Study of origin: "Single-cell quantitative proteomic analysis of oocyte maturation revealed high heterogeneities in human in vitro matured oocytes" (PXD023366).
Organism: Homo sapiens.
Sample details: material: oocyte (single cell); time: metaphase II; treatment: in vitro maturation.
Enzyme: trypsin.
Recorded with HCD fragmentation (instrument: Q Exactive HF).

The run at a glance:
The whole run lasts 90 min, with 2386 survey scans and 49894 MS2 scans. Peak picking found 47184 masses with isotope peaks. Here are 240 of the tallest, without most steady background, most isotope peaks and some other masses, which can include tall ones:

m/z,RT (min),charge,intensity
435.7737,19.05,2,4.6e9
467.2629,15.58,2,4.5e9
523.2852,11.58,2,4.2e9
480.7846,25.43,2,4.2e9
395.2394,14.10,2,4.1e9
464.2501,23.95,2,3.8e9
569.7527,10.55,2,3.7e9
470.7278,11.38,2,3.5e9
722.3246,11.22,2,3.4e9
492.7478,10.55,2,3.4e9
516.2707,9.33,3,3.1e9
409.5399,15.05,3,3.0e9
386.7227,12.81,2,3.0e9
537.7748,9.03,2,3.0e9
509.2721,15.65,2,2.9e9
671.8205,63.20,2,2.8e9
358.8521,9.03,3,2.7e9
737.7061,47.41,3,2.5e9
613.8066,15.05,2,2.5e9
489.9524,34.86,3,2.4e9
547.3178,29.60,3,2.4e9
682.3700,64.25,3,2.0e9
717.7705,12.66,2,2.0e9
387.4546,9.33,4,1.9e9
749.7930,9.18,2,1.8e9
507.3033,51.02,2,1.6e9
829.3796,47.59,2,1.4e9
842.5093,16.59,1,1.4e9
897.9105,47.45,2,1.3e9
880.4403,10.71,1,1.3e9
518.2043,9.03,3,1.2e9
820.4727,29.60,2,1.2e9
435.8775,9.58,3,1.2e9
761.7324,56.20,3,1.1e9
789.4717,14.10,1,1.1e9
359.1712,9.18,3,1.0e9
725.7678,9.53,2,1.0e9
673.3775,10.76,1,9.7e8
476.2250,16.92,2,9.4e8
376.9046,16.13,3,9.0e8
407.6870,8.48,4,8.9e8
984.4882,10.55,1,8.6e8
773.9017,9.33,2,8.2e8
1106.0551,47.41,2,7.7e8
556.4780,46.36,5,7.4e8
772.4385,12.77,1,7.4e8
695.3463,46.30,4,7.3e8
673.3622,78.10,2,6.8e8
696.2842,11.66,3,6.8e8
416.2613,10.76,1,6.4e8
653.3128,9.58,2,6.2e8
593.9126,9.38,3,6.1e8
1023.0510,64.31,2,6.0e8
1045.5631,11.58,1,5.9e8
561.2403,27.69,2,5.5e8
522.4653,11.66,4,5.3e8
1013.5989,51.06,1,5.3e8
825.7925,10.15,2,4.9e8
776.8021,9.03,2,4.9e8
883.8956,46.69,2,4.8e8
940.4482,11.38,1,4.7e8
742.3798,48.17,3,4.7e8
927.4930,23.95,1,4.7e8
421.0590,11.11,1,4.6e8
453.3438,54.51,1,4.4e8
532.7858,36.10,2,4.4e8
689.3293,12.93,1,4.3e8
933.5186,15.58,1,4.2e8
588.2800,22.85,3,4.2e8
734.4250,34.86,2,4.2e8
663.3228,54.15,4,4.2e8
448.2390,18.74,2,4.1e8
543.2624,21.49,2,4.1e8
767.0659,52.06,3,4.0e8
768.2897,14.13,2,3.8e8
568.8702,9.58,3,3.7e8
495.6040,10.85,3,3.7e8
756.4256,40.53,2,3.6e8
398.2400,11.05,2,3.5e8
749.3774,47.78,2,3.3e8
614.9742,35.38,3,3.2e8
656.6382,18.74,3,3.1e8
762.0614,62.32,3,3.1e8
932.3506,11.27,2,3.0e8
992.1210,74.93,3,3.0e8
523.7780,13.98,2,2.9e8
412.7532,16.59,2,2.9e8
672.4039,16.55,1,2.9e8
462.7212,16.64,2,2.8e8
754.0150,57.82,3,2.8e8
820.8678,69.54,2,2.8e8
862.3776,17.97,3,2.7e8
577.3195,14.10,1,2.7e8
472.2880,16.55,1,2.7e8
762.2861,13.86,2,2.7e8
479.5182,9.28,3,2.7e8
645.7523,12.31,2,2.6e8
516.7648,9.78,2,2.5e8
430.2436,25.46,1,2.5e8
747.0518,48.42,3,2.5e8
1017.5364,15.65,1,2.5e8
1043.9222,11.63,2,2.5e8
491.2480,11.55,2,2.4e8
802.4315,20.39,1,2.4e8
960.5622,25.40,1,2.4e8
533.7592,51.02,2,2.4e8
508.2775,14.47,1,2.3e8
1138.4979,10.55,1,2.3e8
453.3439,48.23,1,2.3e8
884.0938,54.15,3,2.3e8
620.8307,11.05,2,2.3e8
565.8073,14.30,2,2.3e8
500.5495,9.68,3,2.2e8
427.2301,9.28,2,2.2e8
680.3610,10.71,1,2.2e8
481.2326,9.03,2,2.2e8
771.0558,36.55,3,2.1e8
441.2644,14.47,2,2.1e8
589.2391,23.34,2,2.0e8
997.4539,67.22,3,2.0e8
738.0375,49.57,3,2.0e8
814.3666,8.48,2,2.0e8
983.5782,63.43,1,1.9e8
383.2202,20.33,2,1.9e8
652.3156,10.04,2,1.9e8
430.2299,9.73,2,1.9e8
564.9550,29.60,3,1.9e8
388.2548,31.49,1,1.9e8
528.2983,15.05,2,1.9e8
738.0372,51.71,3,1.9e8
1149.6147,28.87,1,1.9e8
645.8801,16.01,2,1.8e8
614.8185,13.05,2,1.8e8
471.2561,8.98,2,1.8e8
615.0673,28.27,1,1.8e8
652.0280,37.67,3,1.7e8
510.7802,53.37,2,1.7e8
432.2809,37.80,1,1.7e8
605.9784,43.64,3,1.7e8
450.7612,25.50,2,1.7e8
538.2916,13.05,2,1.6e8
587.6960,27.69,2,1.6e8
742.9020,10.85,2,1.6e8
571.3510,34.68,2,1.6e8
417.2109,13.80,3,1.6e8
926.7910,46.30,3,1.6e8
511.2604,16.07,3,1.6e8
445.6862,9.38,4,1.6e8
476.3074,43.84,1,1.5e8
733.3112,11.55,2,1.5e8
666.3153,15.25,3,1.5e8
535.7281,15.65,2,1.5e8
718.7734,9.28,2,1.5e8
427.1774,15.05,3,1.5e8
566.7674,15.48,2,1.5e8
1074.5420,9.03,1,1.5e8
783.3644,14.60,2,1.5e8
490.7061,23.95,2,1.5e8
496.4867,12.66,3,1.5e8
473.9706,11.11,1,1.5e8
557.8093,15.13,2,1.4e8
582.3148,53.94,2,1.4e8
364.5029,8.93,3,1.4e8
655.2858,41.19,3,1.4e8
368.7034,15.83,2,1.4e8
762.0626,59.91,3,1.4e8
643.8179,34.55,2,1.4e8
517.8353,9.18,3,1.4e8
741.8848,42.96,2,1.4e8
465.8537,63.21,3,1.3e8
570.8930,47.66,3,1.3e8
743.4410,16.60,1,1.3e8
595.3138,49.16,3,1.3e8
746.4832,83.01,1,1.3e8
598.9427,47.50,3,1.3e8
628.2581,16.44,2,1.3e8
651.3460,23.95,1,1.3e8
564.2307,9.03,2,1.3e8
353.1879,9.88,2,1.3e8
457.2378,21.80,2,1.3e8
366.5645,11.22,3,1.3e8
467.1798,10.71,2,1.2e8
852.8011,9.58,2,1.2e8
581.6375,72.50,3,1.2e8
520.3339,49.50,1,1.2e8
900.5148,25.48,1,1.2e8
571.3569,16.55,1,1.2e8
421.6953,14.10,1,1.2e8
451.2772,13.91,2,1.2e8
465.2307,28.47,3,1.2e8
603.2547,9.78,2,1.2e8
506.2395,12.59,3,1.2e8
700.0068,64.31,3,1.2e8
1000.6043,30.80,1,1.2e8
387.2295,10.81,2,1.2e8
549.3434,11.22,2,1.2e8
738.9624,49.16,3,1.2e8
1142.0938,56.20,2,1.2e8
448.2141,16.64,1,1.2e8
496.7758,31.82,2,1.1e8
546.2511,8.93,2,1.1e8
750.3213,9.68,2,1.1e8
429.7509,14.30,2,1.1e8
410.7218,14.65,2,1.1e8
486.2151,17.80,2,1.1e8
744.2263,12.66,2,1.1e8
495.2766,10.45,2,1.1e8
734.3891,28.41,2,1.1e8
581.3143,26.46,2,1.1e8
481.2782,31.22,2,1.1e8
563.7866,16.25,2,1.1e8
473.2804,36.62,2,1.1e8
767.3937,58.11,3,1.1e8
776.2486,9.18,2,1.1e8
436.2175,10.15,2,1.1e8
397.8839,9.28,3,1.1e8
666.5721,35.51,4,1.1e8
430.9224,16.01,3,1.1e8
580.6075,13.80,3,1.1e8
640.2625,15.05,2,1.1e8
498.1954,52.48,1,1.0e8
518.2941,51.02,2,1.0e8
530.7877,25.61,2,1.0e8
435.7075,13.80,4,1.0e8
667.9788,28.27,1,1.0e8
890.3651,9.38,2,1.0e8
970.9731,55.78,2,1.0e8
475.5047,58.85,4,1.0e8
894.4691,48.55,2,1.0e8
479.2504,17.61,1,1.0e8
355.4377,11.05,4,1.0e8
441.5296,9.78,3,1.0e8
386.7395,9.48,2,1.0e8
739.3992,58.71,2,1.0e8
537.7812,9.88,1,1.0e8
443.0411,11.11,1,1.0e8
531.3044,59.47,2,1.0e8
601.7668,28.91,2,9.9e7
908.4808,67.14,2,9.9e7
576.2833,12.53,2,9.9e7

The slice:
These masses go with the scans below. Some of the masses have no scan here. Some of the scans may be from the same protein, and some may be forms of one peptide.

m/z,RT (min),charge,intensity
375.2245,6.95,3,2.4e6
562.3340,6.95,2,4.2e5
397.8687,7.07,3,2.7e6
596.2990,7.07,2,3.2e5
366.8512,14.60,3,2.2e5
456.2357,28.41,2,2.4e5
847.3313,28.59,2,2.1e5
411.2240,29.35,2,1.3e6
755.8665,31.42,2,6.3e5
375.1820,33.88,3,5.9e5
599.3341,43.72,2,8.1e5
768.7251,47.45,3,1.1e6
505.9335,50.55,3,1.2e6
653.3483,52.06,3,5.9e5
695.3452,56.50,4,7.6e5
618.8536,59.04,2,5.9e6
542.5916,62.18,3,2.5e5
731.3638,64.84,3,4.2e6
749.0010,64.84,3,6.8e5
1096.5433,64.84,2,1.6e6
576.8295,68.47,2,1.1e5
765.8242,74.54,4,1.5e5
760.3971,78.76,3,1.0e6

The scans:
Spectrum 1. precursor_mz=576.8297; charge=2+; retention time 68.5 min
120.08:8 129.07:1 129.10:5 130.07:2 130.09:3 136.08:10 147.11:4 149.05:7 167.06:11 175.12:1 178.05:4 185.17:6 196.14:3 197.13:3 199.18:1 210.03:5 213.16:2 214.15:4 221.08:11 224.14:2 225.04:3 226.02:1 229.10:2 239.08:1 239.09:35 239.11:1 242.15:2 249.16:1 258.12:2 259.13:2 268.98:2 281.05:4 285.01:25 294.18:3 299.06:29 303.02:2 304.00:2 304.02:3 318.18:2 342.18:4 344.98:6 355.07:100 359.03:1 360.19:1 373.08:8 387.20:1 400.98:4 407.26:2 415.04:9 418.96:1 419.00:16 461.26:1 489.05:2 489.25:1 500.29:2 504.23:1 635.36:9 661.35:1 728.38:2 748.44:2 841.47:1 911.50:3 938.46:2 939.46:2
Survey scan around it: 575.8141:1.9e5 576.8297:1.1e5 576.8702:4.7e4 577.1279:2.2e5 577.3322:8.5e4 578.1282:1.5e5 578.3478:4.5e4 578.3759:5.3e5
Plausible peptides:
1) QLYLPMLFK - 90%
Peak identities:
* 147.11 = y1
* 294.18 = y2
* 407.26 = y3
* 635.36 = y5
* 318.18 = y5^2+
* 748.44 = y6
* 911.50 = y7
* 242.15 = b2
* 129.10 = y1-H2O
* 130.09 = y1-NH3
* 224.14 = b2-H2O
* 387.20 = b3-H2O
* 500.29 = b4-H2O
* 728.38 = b6-H2O
* 841.47 = b7-H2O
* 214.15 = a2
* 120.08 = Imm-F
* 136.08 = Imm-Y

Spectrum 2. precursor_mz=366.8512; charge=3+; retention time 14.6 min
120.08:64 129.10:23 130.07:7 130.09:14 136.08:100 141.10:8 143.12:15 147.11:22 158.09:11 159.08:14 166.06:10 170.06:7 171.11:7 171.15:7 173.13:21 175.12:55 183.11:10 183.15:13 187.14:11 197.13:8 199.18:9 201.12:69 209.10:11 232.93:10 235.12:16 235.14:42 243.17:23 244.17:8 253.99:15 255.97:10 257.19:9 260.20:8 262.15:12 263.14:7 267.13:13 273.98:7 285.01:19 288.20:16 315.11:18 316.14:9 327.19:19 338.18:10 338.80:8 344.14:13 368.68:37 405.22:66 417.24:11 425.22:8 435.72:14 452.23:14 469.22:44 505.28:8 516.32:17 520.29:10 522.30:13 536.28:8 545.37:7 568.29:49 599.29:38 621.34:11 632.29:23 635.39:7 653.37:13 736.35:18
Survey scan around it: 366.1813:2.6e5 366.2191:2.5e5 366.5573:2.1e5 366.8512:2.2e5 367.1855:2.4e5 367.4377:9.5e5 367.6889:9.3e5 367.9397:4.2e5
Plausible peptides:
1) DLGC[Carbamidomethyl]HVELR - 99%
Peak identities:
* 175.12 = y1
* 288.20 = y2
* 417.24 = y3
* 516.32 = y4
* 653.37 = y5
* 327.19 = y5^2+
* 435.72 = y7^2+
* 158.09 = y1-NH3
* 201.12 = a2

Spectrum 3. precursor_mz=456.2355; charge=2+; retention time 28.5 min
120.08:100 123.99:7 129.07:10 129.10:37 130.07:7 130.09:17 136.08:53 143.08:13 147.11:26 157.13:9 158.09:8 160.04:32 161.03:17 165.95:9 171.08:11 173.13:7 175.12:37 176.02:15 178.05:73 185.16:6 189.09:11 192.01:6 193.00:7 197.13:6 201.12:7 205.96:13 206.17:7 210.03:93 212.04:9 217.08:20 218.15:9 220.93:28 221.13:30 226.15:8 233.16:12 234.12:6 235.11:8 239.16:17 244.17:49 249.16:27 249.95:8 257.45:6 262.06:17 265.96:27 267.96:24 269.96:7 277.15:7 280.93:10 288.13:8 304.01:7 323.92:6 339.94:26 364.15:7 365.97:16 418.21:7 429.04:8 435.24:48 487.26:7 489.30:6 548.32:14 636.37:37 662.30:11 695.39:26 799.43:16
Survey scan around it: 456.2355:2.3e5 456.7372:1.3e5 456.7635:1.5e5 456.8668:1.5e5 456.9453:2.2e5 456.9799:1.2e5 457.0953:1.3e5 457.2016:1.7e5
Plausible peptides:
1) TDFIPYR - 90%
Peak identities:
* 175.12 = y1
* 435.24 = y3
* 548.32 = y4
* 695.39 = y5
* 217.08 = b2
* 364.15 = b3
* 158.09 = y1-NH3
* 418.21 = y3-NH3
* 189.09 = a2
* 120.08 = Imm-F
* 136.08 = Imm-Y

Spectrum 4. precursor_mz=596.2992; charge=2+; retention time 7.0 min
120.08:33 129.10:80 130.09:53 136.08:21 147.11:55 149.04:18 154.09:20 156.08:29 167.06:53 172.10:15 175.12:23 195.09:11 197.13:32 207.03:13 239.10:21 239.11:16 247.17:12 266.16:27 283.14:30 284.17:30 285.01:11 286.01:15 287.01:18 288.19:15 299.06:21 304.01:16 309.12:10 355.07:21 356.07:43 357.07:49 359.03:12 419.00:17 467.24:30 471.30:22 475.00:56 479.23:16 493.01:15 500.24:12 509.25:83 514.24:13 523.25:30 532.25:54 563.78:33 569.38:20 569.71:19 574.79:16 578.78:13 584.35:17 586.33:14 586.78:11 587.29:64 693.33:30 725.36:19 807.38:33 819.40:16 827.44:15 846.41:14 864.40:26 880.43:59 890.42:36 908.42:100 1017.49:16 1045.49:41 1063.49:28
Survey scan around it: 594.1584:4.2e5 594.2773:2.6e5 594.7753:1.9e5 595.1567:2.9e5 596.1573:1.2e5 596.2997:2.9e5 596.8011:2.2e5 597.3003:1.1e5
Plausible peptides:
1) FYRPENTHK - 99%
Peak identities:
* 147.11 = y1
* 284.17 = y2
* 725.36 = y6
* 467.24 = b3
* 693.33 = b5
* 807.38 = b6
* 908.42 = b7
* 1045.49 = b8
* 523.25 = b8^2+
* 129.10 = y1-H2O
* 130.09 = y1-NH3
* 266.16 = y2-H2O
* 890.42 = b7-H2O
* 514.24 = b8-H2O^2+
* 283.14 = a2
* 880.43 = a7
* 1017.49 = a8
* 587.29 = prec-H2O^2+
* 120.08 = Imm-F
* 136.08 = Imm-Y

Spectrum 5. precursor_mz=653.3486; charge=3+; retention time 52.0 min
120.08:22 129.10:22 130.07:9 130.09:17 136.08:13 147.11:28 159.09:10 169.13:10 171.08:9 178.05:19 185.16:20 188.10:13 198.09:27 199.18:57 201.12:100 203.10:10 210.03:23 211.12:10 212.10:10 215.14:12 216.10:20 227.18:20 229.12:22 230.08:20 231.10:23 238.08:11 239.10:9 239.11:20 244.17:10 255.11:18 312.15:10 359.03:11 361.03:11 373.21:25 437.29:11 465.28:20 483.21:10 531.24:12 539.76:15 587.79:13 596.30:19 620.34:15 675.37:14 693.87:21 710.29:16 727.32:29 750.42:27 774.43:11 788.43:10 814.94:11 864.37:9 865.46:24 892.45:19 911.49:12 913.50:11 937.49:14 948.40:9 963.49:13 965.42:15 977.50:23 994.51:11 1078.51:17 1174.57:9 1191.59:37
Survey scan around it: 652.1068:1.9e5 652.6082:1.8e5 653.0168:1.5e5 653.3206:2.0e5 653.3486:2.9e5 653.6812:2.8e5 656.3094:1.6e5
Plausible peptides:
1) DITELFSQLHVSSKPEK - 99%
Peak identities:
* 147.11 = y1
* 373.21 = y3
* 675.37 = y6
* 774.43 = y7
* 911.49 = y8
* 620.34 = y11^2+
* 693.87 = y12^2+
* 750.42 = y13^2+
* 814.94 = y14^2+
* 865.46 = y15^2+
* 229.12 = b2
* 129.10 = y1-H2O
* 130.09 = y1-NH3
* 312.15 = b3-H2O
* 201.12 = a2
* 120.08 = Imm-F

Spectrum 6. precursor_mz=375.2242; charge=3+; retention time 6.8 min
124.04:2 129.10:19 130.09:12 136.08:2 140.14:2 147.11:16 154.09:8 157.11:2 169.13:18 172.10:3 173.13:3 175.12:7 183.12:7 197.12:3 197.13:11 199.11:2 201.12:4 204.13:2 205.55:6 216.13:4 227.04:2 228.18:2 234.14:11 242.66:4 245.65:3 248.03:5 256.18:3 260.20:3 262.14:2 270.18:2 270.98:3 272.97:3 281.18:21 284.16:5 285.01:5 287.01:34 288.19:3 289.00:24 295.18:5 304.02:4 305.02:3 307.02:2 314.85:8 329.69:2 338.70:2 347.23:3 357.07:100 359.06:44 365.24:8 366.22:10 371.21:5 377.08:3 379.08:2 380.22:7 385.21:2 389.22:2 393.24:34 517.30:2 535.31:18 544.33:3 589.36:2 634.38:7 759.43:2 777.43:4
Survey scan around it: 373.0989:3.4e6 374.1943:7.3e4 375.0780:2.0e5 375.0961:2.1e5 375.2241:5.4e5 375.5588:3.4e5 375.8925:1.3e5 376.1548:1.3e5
Plausible peptides:
1) RVHPVSTLSK - 99%
Peak identities:
* 147.11 = y1
* 234.14 = y2
* 347.23 = y3
* 535.31 = y5
* 634.38 = y6
* 366.22 = y7^2+
* 256.18 = b2
* 393.24 = b3
* 197.12 = b3^2+
* 245.65 = b4^2+
* 589.36 = b5
* 295.18 = b5^2+
* 338.70 = b6^2+
* 777.43 = b7
* 389.22 = b7^2+
* 129.10 = y1-H2O
* 130.09 = y1-NH3
* 216.13 = y2-H2O
* 517.30 = y5-H2O
* 329.69 = b6-H2O^2+
* 759.43 = b7-H2O
* 380.22 = b7-H2O^2+
* 228.18 = a2
* 365.24 = a3
* 284.16 = internal-PVS
* 385.21 = internal-PVST

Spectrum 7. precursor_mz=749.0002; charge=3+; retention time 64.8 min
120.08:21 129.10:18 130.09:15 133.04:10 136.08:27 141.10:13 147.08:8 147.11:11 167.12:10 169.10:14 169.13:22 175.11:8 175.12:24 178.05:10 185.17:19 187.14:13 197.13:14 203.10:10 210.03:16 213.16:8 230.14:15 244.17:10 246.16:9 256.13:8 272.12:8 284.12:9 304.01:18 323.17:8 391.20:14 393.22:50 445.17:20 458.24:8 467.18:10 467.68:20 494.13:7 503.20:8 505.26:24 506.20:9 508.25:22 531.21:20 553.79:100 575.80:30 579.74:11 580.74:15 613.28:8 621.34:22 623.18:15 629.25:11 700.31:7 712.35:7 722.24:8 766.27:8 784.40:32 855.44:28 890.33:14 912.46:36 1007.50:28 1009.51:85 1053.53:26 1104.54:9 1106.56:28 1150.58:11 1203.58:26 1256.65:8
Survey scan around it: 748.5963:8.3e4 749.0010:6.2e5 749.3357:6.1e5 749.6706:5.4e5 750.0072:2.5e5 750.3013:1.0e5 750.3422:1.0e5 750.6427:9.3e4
Plausible peptides: none found

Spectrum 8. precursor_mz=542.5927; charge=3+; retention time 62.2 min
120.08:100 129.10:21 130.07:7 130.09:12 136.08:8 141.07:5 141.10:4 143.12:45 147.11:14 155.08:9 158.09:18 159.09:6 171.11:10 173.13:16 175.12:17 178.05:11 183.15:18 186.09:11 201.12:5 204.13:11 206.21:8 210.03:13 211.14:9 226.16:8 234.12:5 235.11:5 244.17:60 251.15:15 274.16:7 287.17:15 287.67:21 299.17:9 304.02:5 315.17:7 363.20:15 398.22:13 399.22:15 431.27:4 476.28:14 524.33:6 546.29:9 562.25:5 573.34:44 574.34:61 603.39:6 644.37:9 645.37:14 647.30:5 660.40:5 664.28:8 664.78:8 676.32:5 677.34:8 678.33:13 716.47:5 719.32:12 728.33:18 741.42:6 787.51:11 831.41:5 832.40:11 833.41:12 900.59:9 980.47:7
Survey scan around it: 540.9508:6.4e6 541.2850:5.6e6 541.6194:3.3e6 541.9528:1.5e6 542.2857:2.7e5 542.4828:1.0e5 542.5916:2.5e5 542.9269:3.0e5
Plausible peptides:
1) GLSDELVLVDVDEGK and a calcium ion in place of two protons (+37.947 Da), position not fixed by the fragments - 25%
2) another sequence or form - 75%
Peak identities:
* 147.11 = y1
* 204.13 = y2
* 728.33 = y13^2+
* 171.11 = b2
* 129.10 = y1-H2O
* 130.09 = y1-NH3
* 315.17 = y3-H2O
* 719.32 = y13-H2O^2+
* 143.12 = a2

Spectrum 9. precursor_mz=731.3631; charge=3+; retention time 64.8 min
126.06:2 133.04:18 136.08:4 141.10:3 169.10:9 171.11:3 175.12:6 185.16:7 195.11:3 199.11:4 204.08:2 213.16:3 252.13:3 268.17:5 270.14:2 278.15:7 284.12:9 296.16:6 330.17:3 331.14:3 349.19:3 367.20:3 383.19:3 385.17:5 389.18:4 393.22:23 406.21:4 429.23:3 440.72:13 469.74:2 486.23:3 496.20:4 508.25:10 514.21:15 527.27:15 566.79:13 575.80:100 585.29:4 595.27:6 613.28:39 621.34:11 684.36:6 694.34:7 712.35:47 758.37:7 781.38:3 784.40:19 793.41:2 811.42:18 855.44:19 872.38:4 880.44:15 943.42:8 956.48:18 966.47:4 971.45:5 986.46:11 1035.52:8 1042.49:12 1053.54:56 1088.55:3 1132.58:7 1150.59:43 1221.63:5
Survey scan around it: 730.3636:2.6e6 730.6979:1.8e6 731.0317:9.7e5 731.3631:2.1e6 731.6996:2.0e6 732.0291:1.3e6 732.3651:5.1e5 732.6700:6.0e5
Plausible peptides:
1) VPADTEVVC[Carbamidomethyl]APPTAYIDFAR - 98%
Peak identities:
* 175.12 = y1
* 393.22 = y3
* 508.25 = y4
* 621.34 = y5
* 784.40 = y6
* 855.44 = y7
* 956.48 = y8
* 1053.54 = y9
* 527.27 = y9^2+
* 1150.59 = y10
* 575.80 = y10^2+
* 1221.63 = y11
* 268.17 = b3
* 383.19 = b4
* 613.28 = b6
* 712.35 = b7
* 811.42 = b8
* 971.45 = b9
* 1042.49 = b10
* 469.74 = y8-H2O^2+
* 1035.52 = y9-H2O
* 1132.58 = y10-H2O
* 566.79 = y10-H2O^2+
* 595.27 = b6-H2O
* 694.34 = b7-H2O
* 793.41 = b8-H2O
* 585.29 = a6
* 684.36 = a7
* 141.10 = internal-PA-CO
* 169.10 = internal-PA
* 171.11 = internal-PT-CO
* 195.11 = internal-PP
* 199.11 = internal-PT
* 252.13 = internal-PTA-H2O
* 270.14 = internal-PTA
* 278.15 = internal-PPT-H2O
* 284.12 = internal-PAD
* 296.16 = internal-PPT
* 330.17 = internal-TEV
* 331.14 = internal-VC[Carbamidomethyl]A
* 367.20 = internal-APPT
* 385.17 = internal-PADT
* 429.23 = internal-TEVV
* 514.21 = internal-PADTE
* 133.04 = Imm-C(cam)
* 136.08 = Imm-Y

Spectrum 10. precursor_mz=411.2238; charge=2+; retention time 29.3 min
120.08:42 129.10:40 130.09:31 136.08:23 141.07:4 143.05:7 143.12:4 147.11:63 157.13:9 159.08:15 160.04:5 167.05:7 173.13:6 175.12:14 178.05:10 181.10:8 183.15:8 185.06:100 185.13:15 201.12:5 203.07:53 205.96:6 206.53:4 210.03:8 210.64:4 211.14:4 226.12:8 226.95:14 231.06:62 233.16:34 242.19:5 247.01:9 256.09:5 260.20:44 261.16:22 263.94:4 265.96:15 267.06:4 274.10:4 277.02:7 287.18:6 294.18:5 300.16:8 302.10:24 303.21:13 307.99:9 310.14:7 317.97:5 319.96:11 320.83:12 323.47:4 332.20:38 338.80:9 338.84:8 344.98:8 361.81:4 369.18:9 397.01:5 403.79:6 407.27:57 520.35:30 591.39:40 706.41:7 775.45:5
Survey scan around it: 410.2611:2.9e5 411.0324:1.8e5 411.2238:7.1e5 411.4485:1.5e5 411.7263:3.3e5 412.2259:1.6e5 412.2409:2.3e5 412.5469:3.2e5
Plausible peptides:
1) DDAIFIK - 99%
Peak identities:
* 147.11 = y1
* 260.20 = y2
* 407.27 = y3
* 520.35 = y4
* 591.39 = y5
* 706.41 = y6
* 231.06 = b2
* 302.10 = b3
* 129.10 = y1-H2O
* 130.09 = y1-NH3
* 242.19 = y2-H2O
* 203.07 = a2
* 274.10 = a3
* 157.13 = internal-AI-CO
* 185.13 = internal-AI
* 233.16 = internal-IF-CO
* 261.16 = internal-IF
* 300.16 = internal-DAI
* 332.20 = internal-AIF
* 120.08 = Imm-F

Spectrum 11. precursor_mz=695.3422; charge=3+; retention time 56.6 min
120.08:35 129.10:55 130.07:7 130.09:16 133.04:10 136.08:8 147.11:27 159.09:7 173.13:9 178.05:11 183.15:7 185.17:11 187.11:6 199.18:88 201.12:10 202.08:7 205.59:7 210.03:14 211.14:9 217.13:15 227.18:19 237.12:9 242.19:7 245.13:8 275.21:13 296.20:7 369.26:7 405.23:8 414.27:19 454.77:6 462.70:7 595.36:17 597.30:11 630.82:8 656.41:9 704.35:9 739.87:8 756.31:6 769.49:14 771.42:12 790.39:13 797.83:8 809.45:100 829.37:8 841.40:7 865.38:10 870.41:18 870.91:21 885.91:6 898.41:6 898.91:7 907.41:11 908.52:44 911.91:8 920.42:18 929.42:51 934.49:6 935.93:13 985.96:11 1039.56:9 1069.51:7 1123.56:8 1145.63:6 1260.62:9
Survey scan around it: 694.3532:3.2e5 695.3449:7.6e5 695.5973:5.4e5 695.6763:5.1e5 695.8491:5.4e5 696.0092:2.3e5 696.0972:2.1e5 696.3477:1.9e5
Plausible peptides:
1) LISLTDENALSGNEELTVK plus a calcium ion in place of two protons (+37.947 Da), site not determined - 40%
2) another sequence or form - 60%
Peak identities:
* 147.11 = y1
* 829.37 = y15^2+
* 885.91 = y16^2+
* 929.42 = y17^2+
* 985.96 = y18^2+
* 227.18 = b2
* 129.10 = y1-H2O
* 130.09 = y1-NH3
* 920.42 = y17-H2O^2+
* 296.20 = b3-H2O
* 199.18 = a2

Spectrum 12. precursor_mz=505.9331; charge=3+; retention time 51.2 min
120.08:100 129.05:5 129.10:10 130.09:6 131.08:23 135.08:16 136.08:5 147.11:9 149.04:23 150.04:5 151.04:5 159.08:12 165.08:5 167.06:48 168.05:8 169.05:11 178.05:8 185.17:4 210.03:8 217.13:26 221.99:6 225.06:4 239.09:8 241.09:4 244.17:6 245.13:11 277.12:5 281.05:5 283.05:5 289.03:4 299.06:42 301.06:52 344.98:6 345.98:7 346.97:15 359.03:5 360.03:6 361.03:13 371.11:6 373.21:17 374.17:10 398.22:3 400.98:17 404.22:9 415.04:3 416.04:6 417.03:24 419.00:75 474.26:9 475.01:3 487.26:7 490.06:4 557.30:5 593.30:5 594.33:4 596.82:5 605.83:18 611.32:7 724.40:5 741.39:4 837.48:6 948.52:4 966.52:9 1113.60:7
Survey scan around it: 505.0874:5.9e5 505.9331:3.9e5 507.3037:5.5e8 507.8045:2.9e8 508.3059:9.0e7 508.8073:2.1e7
Plausible peptides:
1) SAFPFELLHTPEK - 99%
Peak identities:
* 147.11 = y1
* 373.21 = y3
* 474.26 = y4
* 611.32 = y5
* 724.40 = y6
* 837.48 = y7
* 966.52 = y8
* 1113.60 = y9
* 557.30 = y9^2+
* 605.83 = y10^2+
* 404.22 = y10^3+
* 159.08 = b2
* 129.10 = y1-H2O
* 130.09 = y1-NH3
* 593.30 = y5-H2O
* 948.52 = y8-H2O
* 596.82 = y10-H2O^2+
* 131.08 = a2
* 374.17 = internal-PFE
* 487.26 = internal-PFEL
* 120.08 = Imm-F

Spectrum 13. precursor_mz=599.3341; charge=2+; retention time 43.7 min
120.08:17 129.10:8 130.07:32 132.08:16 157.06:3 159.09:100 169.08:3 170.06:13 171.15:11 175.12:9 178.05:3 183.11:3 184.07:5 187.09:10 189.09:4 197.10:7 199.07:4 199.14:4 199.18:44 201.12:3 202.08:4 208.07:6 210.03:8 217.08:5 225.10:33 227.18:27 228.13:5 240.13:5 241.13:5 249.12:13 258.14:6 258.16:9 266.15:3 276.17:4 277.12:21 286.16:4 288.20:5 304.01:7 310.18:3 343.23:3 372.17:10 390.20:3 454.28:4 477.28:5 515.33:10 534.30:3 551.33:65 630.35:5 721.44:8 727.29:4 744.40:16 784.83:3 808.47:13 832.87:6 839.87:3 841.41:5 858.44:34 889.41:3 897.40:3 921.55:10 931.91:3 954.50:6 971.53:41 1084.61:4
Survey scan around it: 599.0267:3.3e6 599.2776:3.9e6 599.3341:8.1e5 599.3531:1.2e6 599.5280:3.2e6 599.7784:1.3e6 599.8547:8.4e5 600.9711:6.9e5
Plausible peptides:
1) EFLNSHLLPK - 55%
2) another sequence or form - 45%
Peak identities:
* 808.47 = y7
* 921.55 = y8
* 277.12 = b2
* 390.20 = b3
* 841.41 = b7
* 954.50 = b8
* 129.10 = y1-H2O
* 249.12 = a2
* 120.08 = Imm-F

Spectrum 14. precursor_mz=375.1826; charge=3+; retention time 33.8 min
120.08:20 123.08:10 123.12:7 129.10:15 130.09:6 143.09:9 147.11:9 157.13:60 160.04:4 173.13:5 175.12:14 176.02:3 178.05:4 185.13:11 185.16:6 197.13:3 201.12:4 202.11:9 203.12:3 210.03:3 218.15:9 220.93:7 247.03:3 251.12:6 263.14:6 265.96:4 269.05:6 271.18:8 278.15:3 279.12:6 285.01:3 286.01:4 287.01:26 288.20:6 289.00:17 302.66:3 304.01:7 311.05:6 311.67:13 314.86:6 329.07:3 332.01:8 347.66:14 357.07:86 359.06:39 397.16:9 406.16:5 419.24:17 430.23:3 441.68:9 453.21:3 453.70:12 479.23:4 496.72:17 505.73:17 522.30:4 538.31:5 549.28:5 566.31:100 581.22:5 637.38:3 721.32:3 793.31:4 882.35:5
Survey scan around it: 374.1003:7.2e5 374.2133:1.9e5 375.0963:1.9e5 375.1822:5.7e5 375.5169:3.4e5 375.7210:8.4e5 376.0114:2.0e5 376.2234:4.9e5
Plausible peptides:
1) LSLNIDPDAK with a calcium ion in place of two protons (+37.947 Da); the site is not settled - 40%
2) another sequence or form - 60%
Peak identities:
* 147.11 = y1
* 218.15 = y2
* 430.23 = y4
* 505.73 = y9^2+
* 201.12 = b2
* 129.10 = y1-H2O
* 130.09 = y1-NH3
* 793.31 = y7-NH3
* 397.16 = y7-NH3^2+
* 453.21 = y8-H2O^2+
* 453.70 = y8-NH3^2+
* 496.72 = y9-H2O^2+
* 173.13 = a2

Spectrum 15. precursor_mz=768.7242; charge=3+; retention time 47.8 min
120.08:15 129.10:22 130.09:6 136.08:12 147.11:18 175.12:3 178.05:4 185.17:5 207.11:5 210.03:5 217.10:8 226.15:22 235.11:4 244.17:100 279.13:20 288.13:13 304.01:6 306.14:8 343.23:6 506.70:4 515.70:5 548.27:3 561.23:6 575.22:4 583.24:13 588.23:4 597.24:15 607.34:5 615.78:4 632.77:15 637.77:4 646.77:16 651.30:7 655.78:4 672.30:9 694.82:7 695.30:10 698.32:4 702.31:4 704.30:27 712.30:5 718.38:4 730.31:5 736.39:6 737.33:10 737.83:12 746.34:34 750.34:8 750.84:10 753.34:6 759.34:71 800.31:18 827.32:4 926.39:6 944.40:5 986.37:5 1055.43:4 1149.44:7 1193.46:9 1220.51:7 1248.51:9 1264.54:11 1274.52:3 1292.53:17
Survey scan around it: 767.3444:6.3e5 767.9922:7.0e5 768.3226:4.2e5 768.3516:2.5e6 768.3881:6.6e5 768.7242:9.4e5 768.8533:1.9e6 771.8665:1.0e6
Plausible peptides: unidentified

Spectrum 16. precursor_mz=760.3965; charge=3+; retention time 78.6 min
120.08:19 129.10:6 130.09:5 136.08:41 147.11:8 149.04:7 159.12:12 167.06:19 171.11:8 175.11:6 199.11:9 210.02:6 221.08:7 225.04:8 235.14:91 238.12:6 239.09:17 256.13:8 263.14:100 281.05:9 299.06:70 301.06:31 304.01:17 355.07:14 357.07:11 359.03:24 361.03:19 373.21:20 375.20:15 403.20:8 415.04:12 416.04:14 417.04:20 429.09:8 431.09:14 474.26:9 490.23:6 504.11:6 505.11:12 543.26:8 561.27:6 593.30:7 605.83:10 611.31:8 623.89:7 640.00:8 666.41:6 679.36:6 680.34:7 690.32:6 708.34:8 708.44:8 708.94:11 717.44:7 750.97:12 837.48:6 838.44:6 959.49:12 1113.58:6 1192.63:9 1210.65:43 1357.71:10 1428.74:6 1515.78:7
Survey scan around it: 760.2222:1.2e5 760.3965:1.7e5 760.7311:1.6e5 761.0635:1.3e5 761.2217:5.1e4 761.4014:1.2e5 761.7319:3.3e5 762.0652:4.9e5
Compared with scan 12, the neutral mass is about 763.39 Da heavier. The peaks in common include scan 12's y1, y3, y4, y5, y7, y9 and y10^2+.
Plausible peptides:
1) VYVPTGFSAFPFELLHTPEK - 99%
Peak identities:
* 147.11 = y1
* 373.21 = y3
* 474.26 = y4
* 611.31 = y5
* 837.48 = y7
* 1113.58 = y9
* 1210.65 = y10
* 605.83 = y10^2+
* 1357.71 = y11
* 679.36 = y11^2+
* 1428.74 = y12
* 1515.78 = y13
* 959.49 = y17^2+
* 640.00 = y17^3+
* 263.14 = b2
* 129.10 = y1-H2O
* 130.09 = y1-NH3
* 593.30 = y5-H2O
* 1192.63 = y10-H2O
* 235.14 = a2
* 171.11 = internal-PT-CO
* 199.11 = internal-PT
* 238.12 = internal-PTG-H2O
* 256.13 = internal-PTG
* 403.20 = internal-PTGF
* 490.23 = internal-PTGFS
* 561.27 = internal-PTGFSA
* 120.08 = Imm-F
* 136.08 = Imm-Y

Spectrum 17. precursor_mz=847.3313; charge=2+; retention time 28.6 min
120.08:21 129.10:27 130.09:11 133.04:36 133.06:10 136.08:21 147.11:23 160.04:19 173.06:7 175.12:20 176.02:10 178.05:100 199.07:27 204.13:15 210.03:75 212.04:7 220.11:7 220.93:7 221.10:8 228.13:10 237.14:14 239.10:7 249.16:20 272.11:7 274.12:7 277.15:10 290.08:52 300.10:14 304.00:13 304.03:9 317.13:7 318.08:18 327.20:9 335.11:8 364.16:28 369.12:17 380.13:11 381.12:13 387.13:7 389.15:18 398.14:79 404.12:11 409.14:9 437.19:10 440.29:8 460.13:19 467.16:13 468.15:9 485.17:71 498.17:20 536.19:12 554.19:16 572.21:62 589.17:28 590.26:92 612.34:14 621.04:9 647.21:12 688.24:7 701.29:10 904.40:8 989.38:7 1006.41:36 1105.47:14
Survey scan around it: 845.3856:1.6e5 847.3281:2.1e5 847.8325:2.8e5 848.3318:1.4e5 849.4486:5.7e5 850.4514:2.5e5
Plausible peptides:
1) C[Pyro-carbamidomethyl]GVC[Carbamidomethyl]EVC[Carbamidomethyl]QQPEC[Carbamidomethyl]GK - 70%
2) another sequence or form - 30%
Peak identities:
* 147.11 = y1
* 204.13 = y2
* 364.16 = y3
* 590.26 = y5
* 1006.41 = y8
* 1105.47 = y9
* 300.10 = b3
* 460.13 = b4
* 589.17 = b5
* 688.24 = b6
* 129.10 = y1-H2O
* 130.09 = y1-NH3
* 701.29 = y6-NH3
* 989.38 = y8-NH3
* 272.11 = a3
* 317.13 = internal-GVC[Carbamidomethyl]
* 369.12 = internal-PEC[Carbamidomethyl]-H2O
* 387.13 = internal-PEC[Carbamidomethyl]
* 389.15 = internal-VC[Carbamidomethyl]E
* 133.04 = Imm-C(cam)

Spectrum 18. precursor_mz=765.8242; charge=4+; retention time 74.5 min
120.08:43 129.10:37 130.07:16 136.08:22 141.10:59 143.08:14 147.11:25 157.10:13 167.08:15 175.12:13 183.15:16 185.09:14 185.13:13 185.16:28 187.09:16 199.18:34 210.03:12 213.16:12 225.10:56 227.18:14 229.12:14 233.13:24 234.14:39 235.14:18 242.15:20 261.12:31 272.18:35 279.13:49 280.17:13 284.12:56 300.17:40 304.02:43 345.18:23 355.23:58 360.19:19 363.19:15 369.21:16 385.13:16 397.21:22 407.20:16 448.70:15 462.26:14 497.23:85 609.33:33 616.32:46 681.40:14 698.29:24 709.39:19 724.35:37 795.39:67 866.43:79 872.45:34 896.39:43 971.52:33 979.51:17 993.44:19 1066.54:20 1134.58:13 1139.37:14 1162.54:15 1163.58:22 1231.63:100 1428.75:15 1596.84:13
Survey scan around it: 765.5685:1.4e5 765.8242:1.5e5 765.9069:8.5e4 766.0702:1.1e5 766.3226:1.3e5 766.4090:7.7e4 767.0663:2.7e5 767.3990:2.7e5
Plausible peptides: not identified
Part of the spectrum fits: IWPYVYTLFSNK (2+), giving y1 147.11, b2 300.17, y6 709.39, y7 872.45, y8 971.52, y9 1134.58, y10 1231.63

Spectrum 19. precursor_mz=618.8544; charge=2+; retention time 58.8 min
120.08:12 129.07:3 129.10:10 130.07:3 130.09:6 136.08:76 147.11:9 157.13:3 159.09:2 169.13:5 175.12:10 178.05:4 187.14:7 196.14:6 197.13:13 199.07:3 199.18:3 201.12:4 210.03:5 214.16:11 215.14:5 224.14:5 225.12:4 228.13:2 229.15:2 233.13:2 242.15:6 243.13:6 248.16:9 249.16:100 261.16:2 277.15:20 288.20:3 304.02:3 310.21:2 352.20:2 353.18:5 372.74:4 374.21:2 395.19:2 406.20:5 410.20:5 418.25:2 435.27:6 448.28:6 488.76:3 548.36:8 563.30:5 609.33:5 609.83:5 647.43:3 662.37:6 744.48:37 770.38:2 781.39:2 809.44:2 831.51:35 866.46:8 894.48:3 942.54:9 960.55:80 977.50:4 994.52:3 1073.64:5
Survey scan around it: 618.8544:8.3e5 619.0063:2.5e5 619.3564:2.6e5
Plausible peptides:
1) YIESPVLFLR - 99%
Peak identities:
* 175.12 = y1
* 288.20 = y2
* 435.27 = y3
* 548.36 = y4
* 647.43 = y5
* 744.48 = y6
* 372.74 = y6^2+
* 831.51 = y7
* 960.55 = y8
* 1073.64 = y9
* 277.15 = b2
* 406.20 = b3
* 418.25 = y3-NH3
* 942.54 = y8-H2O
* 249.16 = a2
* 169.13 = internal-PV-CO
* 197.13 = internal-PV
* 215.14 = internal-IE-CO
* 225.12 = internal-IE-H2O
* 243.13 = internal-IE
* 261.16 = internal-LF
* 310.21 = internal-PVL
* 120.08 = Imm-F
* 136.08 = Imm-Y

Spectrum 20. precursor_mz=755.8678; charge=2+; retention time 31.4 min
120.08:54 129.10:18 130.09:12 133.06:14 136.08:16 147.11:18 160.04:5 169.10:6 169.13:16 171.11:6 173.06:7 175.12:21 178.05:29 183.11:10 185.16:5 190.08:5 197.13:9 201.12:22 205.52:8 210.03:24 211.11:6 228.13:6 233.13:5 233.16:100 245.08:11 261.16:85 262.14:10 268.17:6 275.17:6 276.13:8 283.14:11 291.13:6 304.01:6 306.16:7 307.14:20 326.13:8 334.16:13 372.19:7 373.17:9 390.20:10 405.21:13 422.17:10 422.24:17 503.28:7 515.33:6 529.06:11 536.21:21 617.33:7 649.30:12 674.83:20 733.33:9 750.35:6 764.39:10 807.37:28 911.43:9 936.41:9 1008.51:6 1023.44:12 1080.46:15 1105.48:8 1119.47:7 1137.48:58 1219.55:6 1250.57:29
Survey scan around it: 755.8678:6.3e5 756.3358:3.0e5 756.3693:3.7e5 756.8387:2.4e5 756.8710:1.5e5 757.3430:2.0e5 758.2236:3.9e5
Plausible peptides:
1) IFLGGSEGTLNDC[Carbamidomethyl]K - 99%
Peak identities:
* 147.11 = y1
* 307.14 = y2
* 422.17 = y3
* 536.21 = y4
* 649.30 = y5
* 750.35 = y6
* 807.37 = y7
* 936.41 = y8
* 1023.44 = y9
* 1080.46 = y10
* 1137.48 = y11
* 1250.57 = y12
* 261.16 = b2
* 129.10 = y1-H2O
* 130.09 = y1-NH3
* 1119.47 = y11-H2O
* 233.16 = a2
* 171.11 = internal-LG
* 228.13 = internal-LN
* 120.08 = Imm-F

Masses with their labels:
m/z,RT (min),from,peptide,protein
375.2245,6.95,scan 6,RVHPVSTLSK,LDHAL6A
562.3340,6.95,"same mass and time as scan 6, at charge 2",RVHPVSTLSK,LDHAL6A
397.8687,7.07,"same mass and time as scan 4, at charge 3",FYRPENTHK,DNMT1
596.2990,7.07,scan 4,FYRPENTHK,DNMT1
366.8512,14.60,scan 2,DLGC[Carbamidomethyl]HVELR,ARMC6
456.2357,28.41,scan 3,TDFIPYR,KIF1A (or a close relative)
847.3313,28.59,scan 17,C[Pyro-carbamidomethyl]GVC[Carbamidomethyl]EVC[Carbamidomethyl]QQPEC[Carbamidomethyl]GK (uncertain),"DNMT1, if the peptide is right"
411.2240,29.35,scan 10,DDAIFIK,TRAF2
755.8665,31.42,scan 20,IFLGGSEGTLNDC[Carbamidomethyl]K,UHRF2
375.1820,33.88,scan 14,"LSLNIDPDAK plus a calcium ion in place of two protons (+37.947 Da), site not determined (only a guess)","HSP90B1, if the peptide is right"
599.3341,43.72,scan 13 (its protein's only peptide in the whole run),EFLNSHLLPK (uncertain),"NAT2, if the peptide is right (rests on one peptide)"
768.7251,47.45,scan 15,not assigned,-
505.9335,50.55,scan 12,SAFPFELLHTPEK,EPHX1
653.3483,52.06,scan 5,DITELFSQLHVSSKPEK,FAM114A2
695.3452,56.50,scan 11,"LISLTDENALSGNEELTVK and a calcium ion in place of two protons (+37.947 Da), position not fixed by the fragments (only a guess)","HSP90B1, if the peptide is right"
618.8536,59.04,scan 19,YIESPVLFLR,TTLL12
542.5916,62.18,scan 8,"GLSDELVLVDVDEGK, carrying a calcium ion in place of two protons (+37.947 Da) at an undetermined site (only a guess)","LDHAL6A, if the peptide is right"
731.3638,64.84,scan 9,VPADTEVVC[Carbamidomethyl]APPTAYIDFAR,TPI1
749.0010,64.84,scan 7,not assigned,-
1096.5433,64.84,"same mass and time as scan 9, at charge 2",VPADTEVVC[Carbamidomethyl]APPTAYIDFAR,TPI1
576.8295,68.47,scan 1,QLYLPMLFK,XPO1
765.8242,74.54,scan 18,not assigned,-
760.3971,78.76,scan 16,VYVPTGFSAFPFELLHTPEK,EPHX1

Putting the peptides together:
- Scans 12 and 16: 2 peptides of Epoxide hydrolase 1 (EPHX1, P07099). These scans cover residues 392-411 of its 455 residues.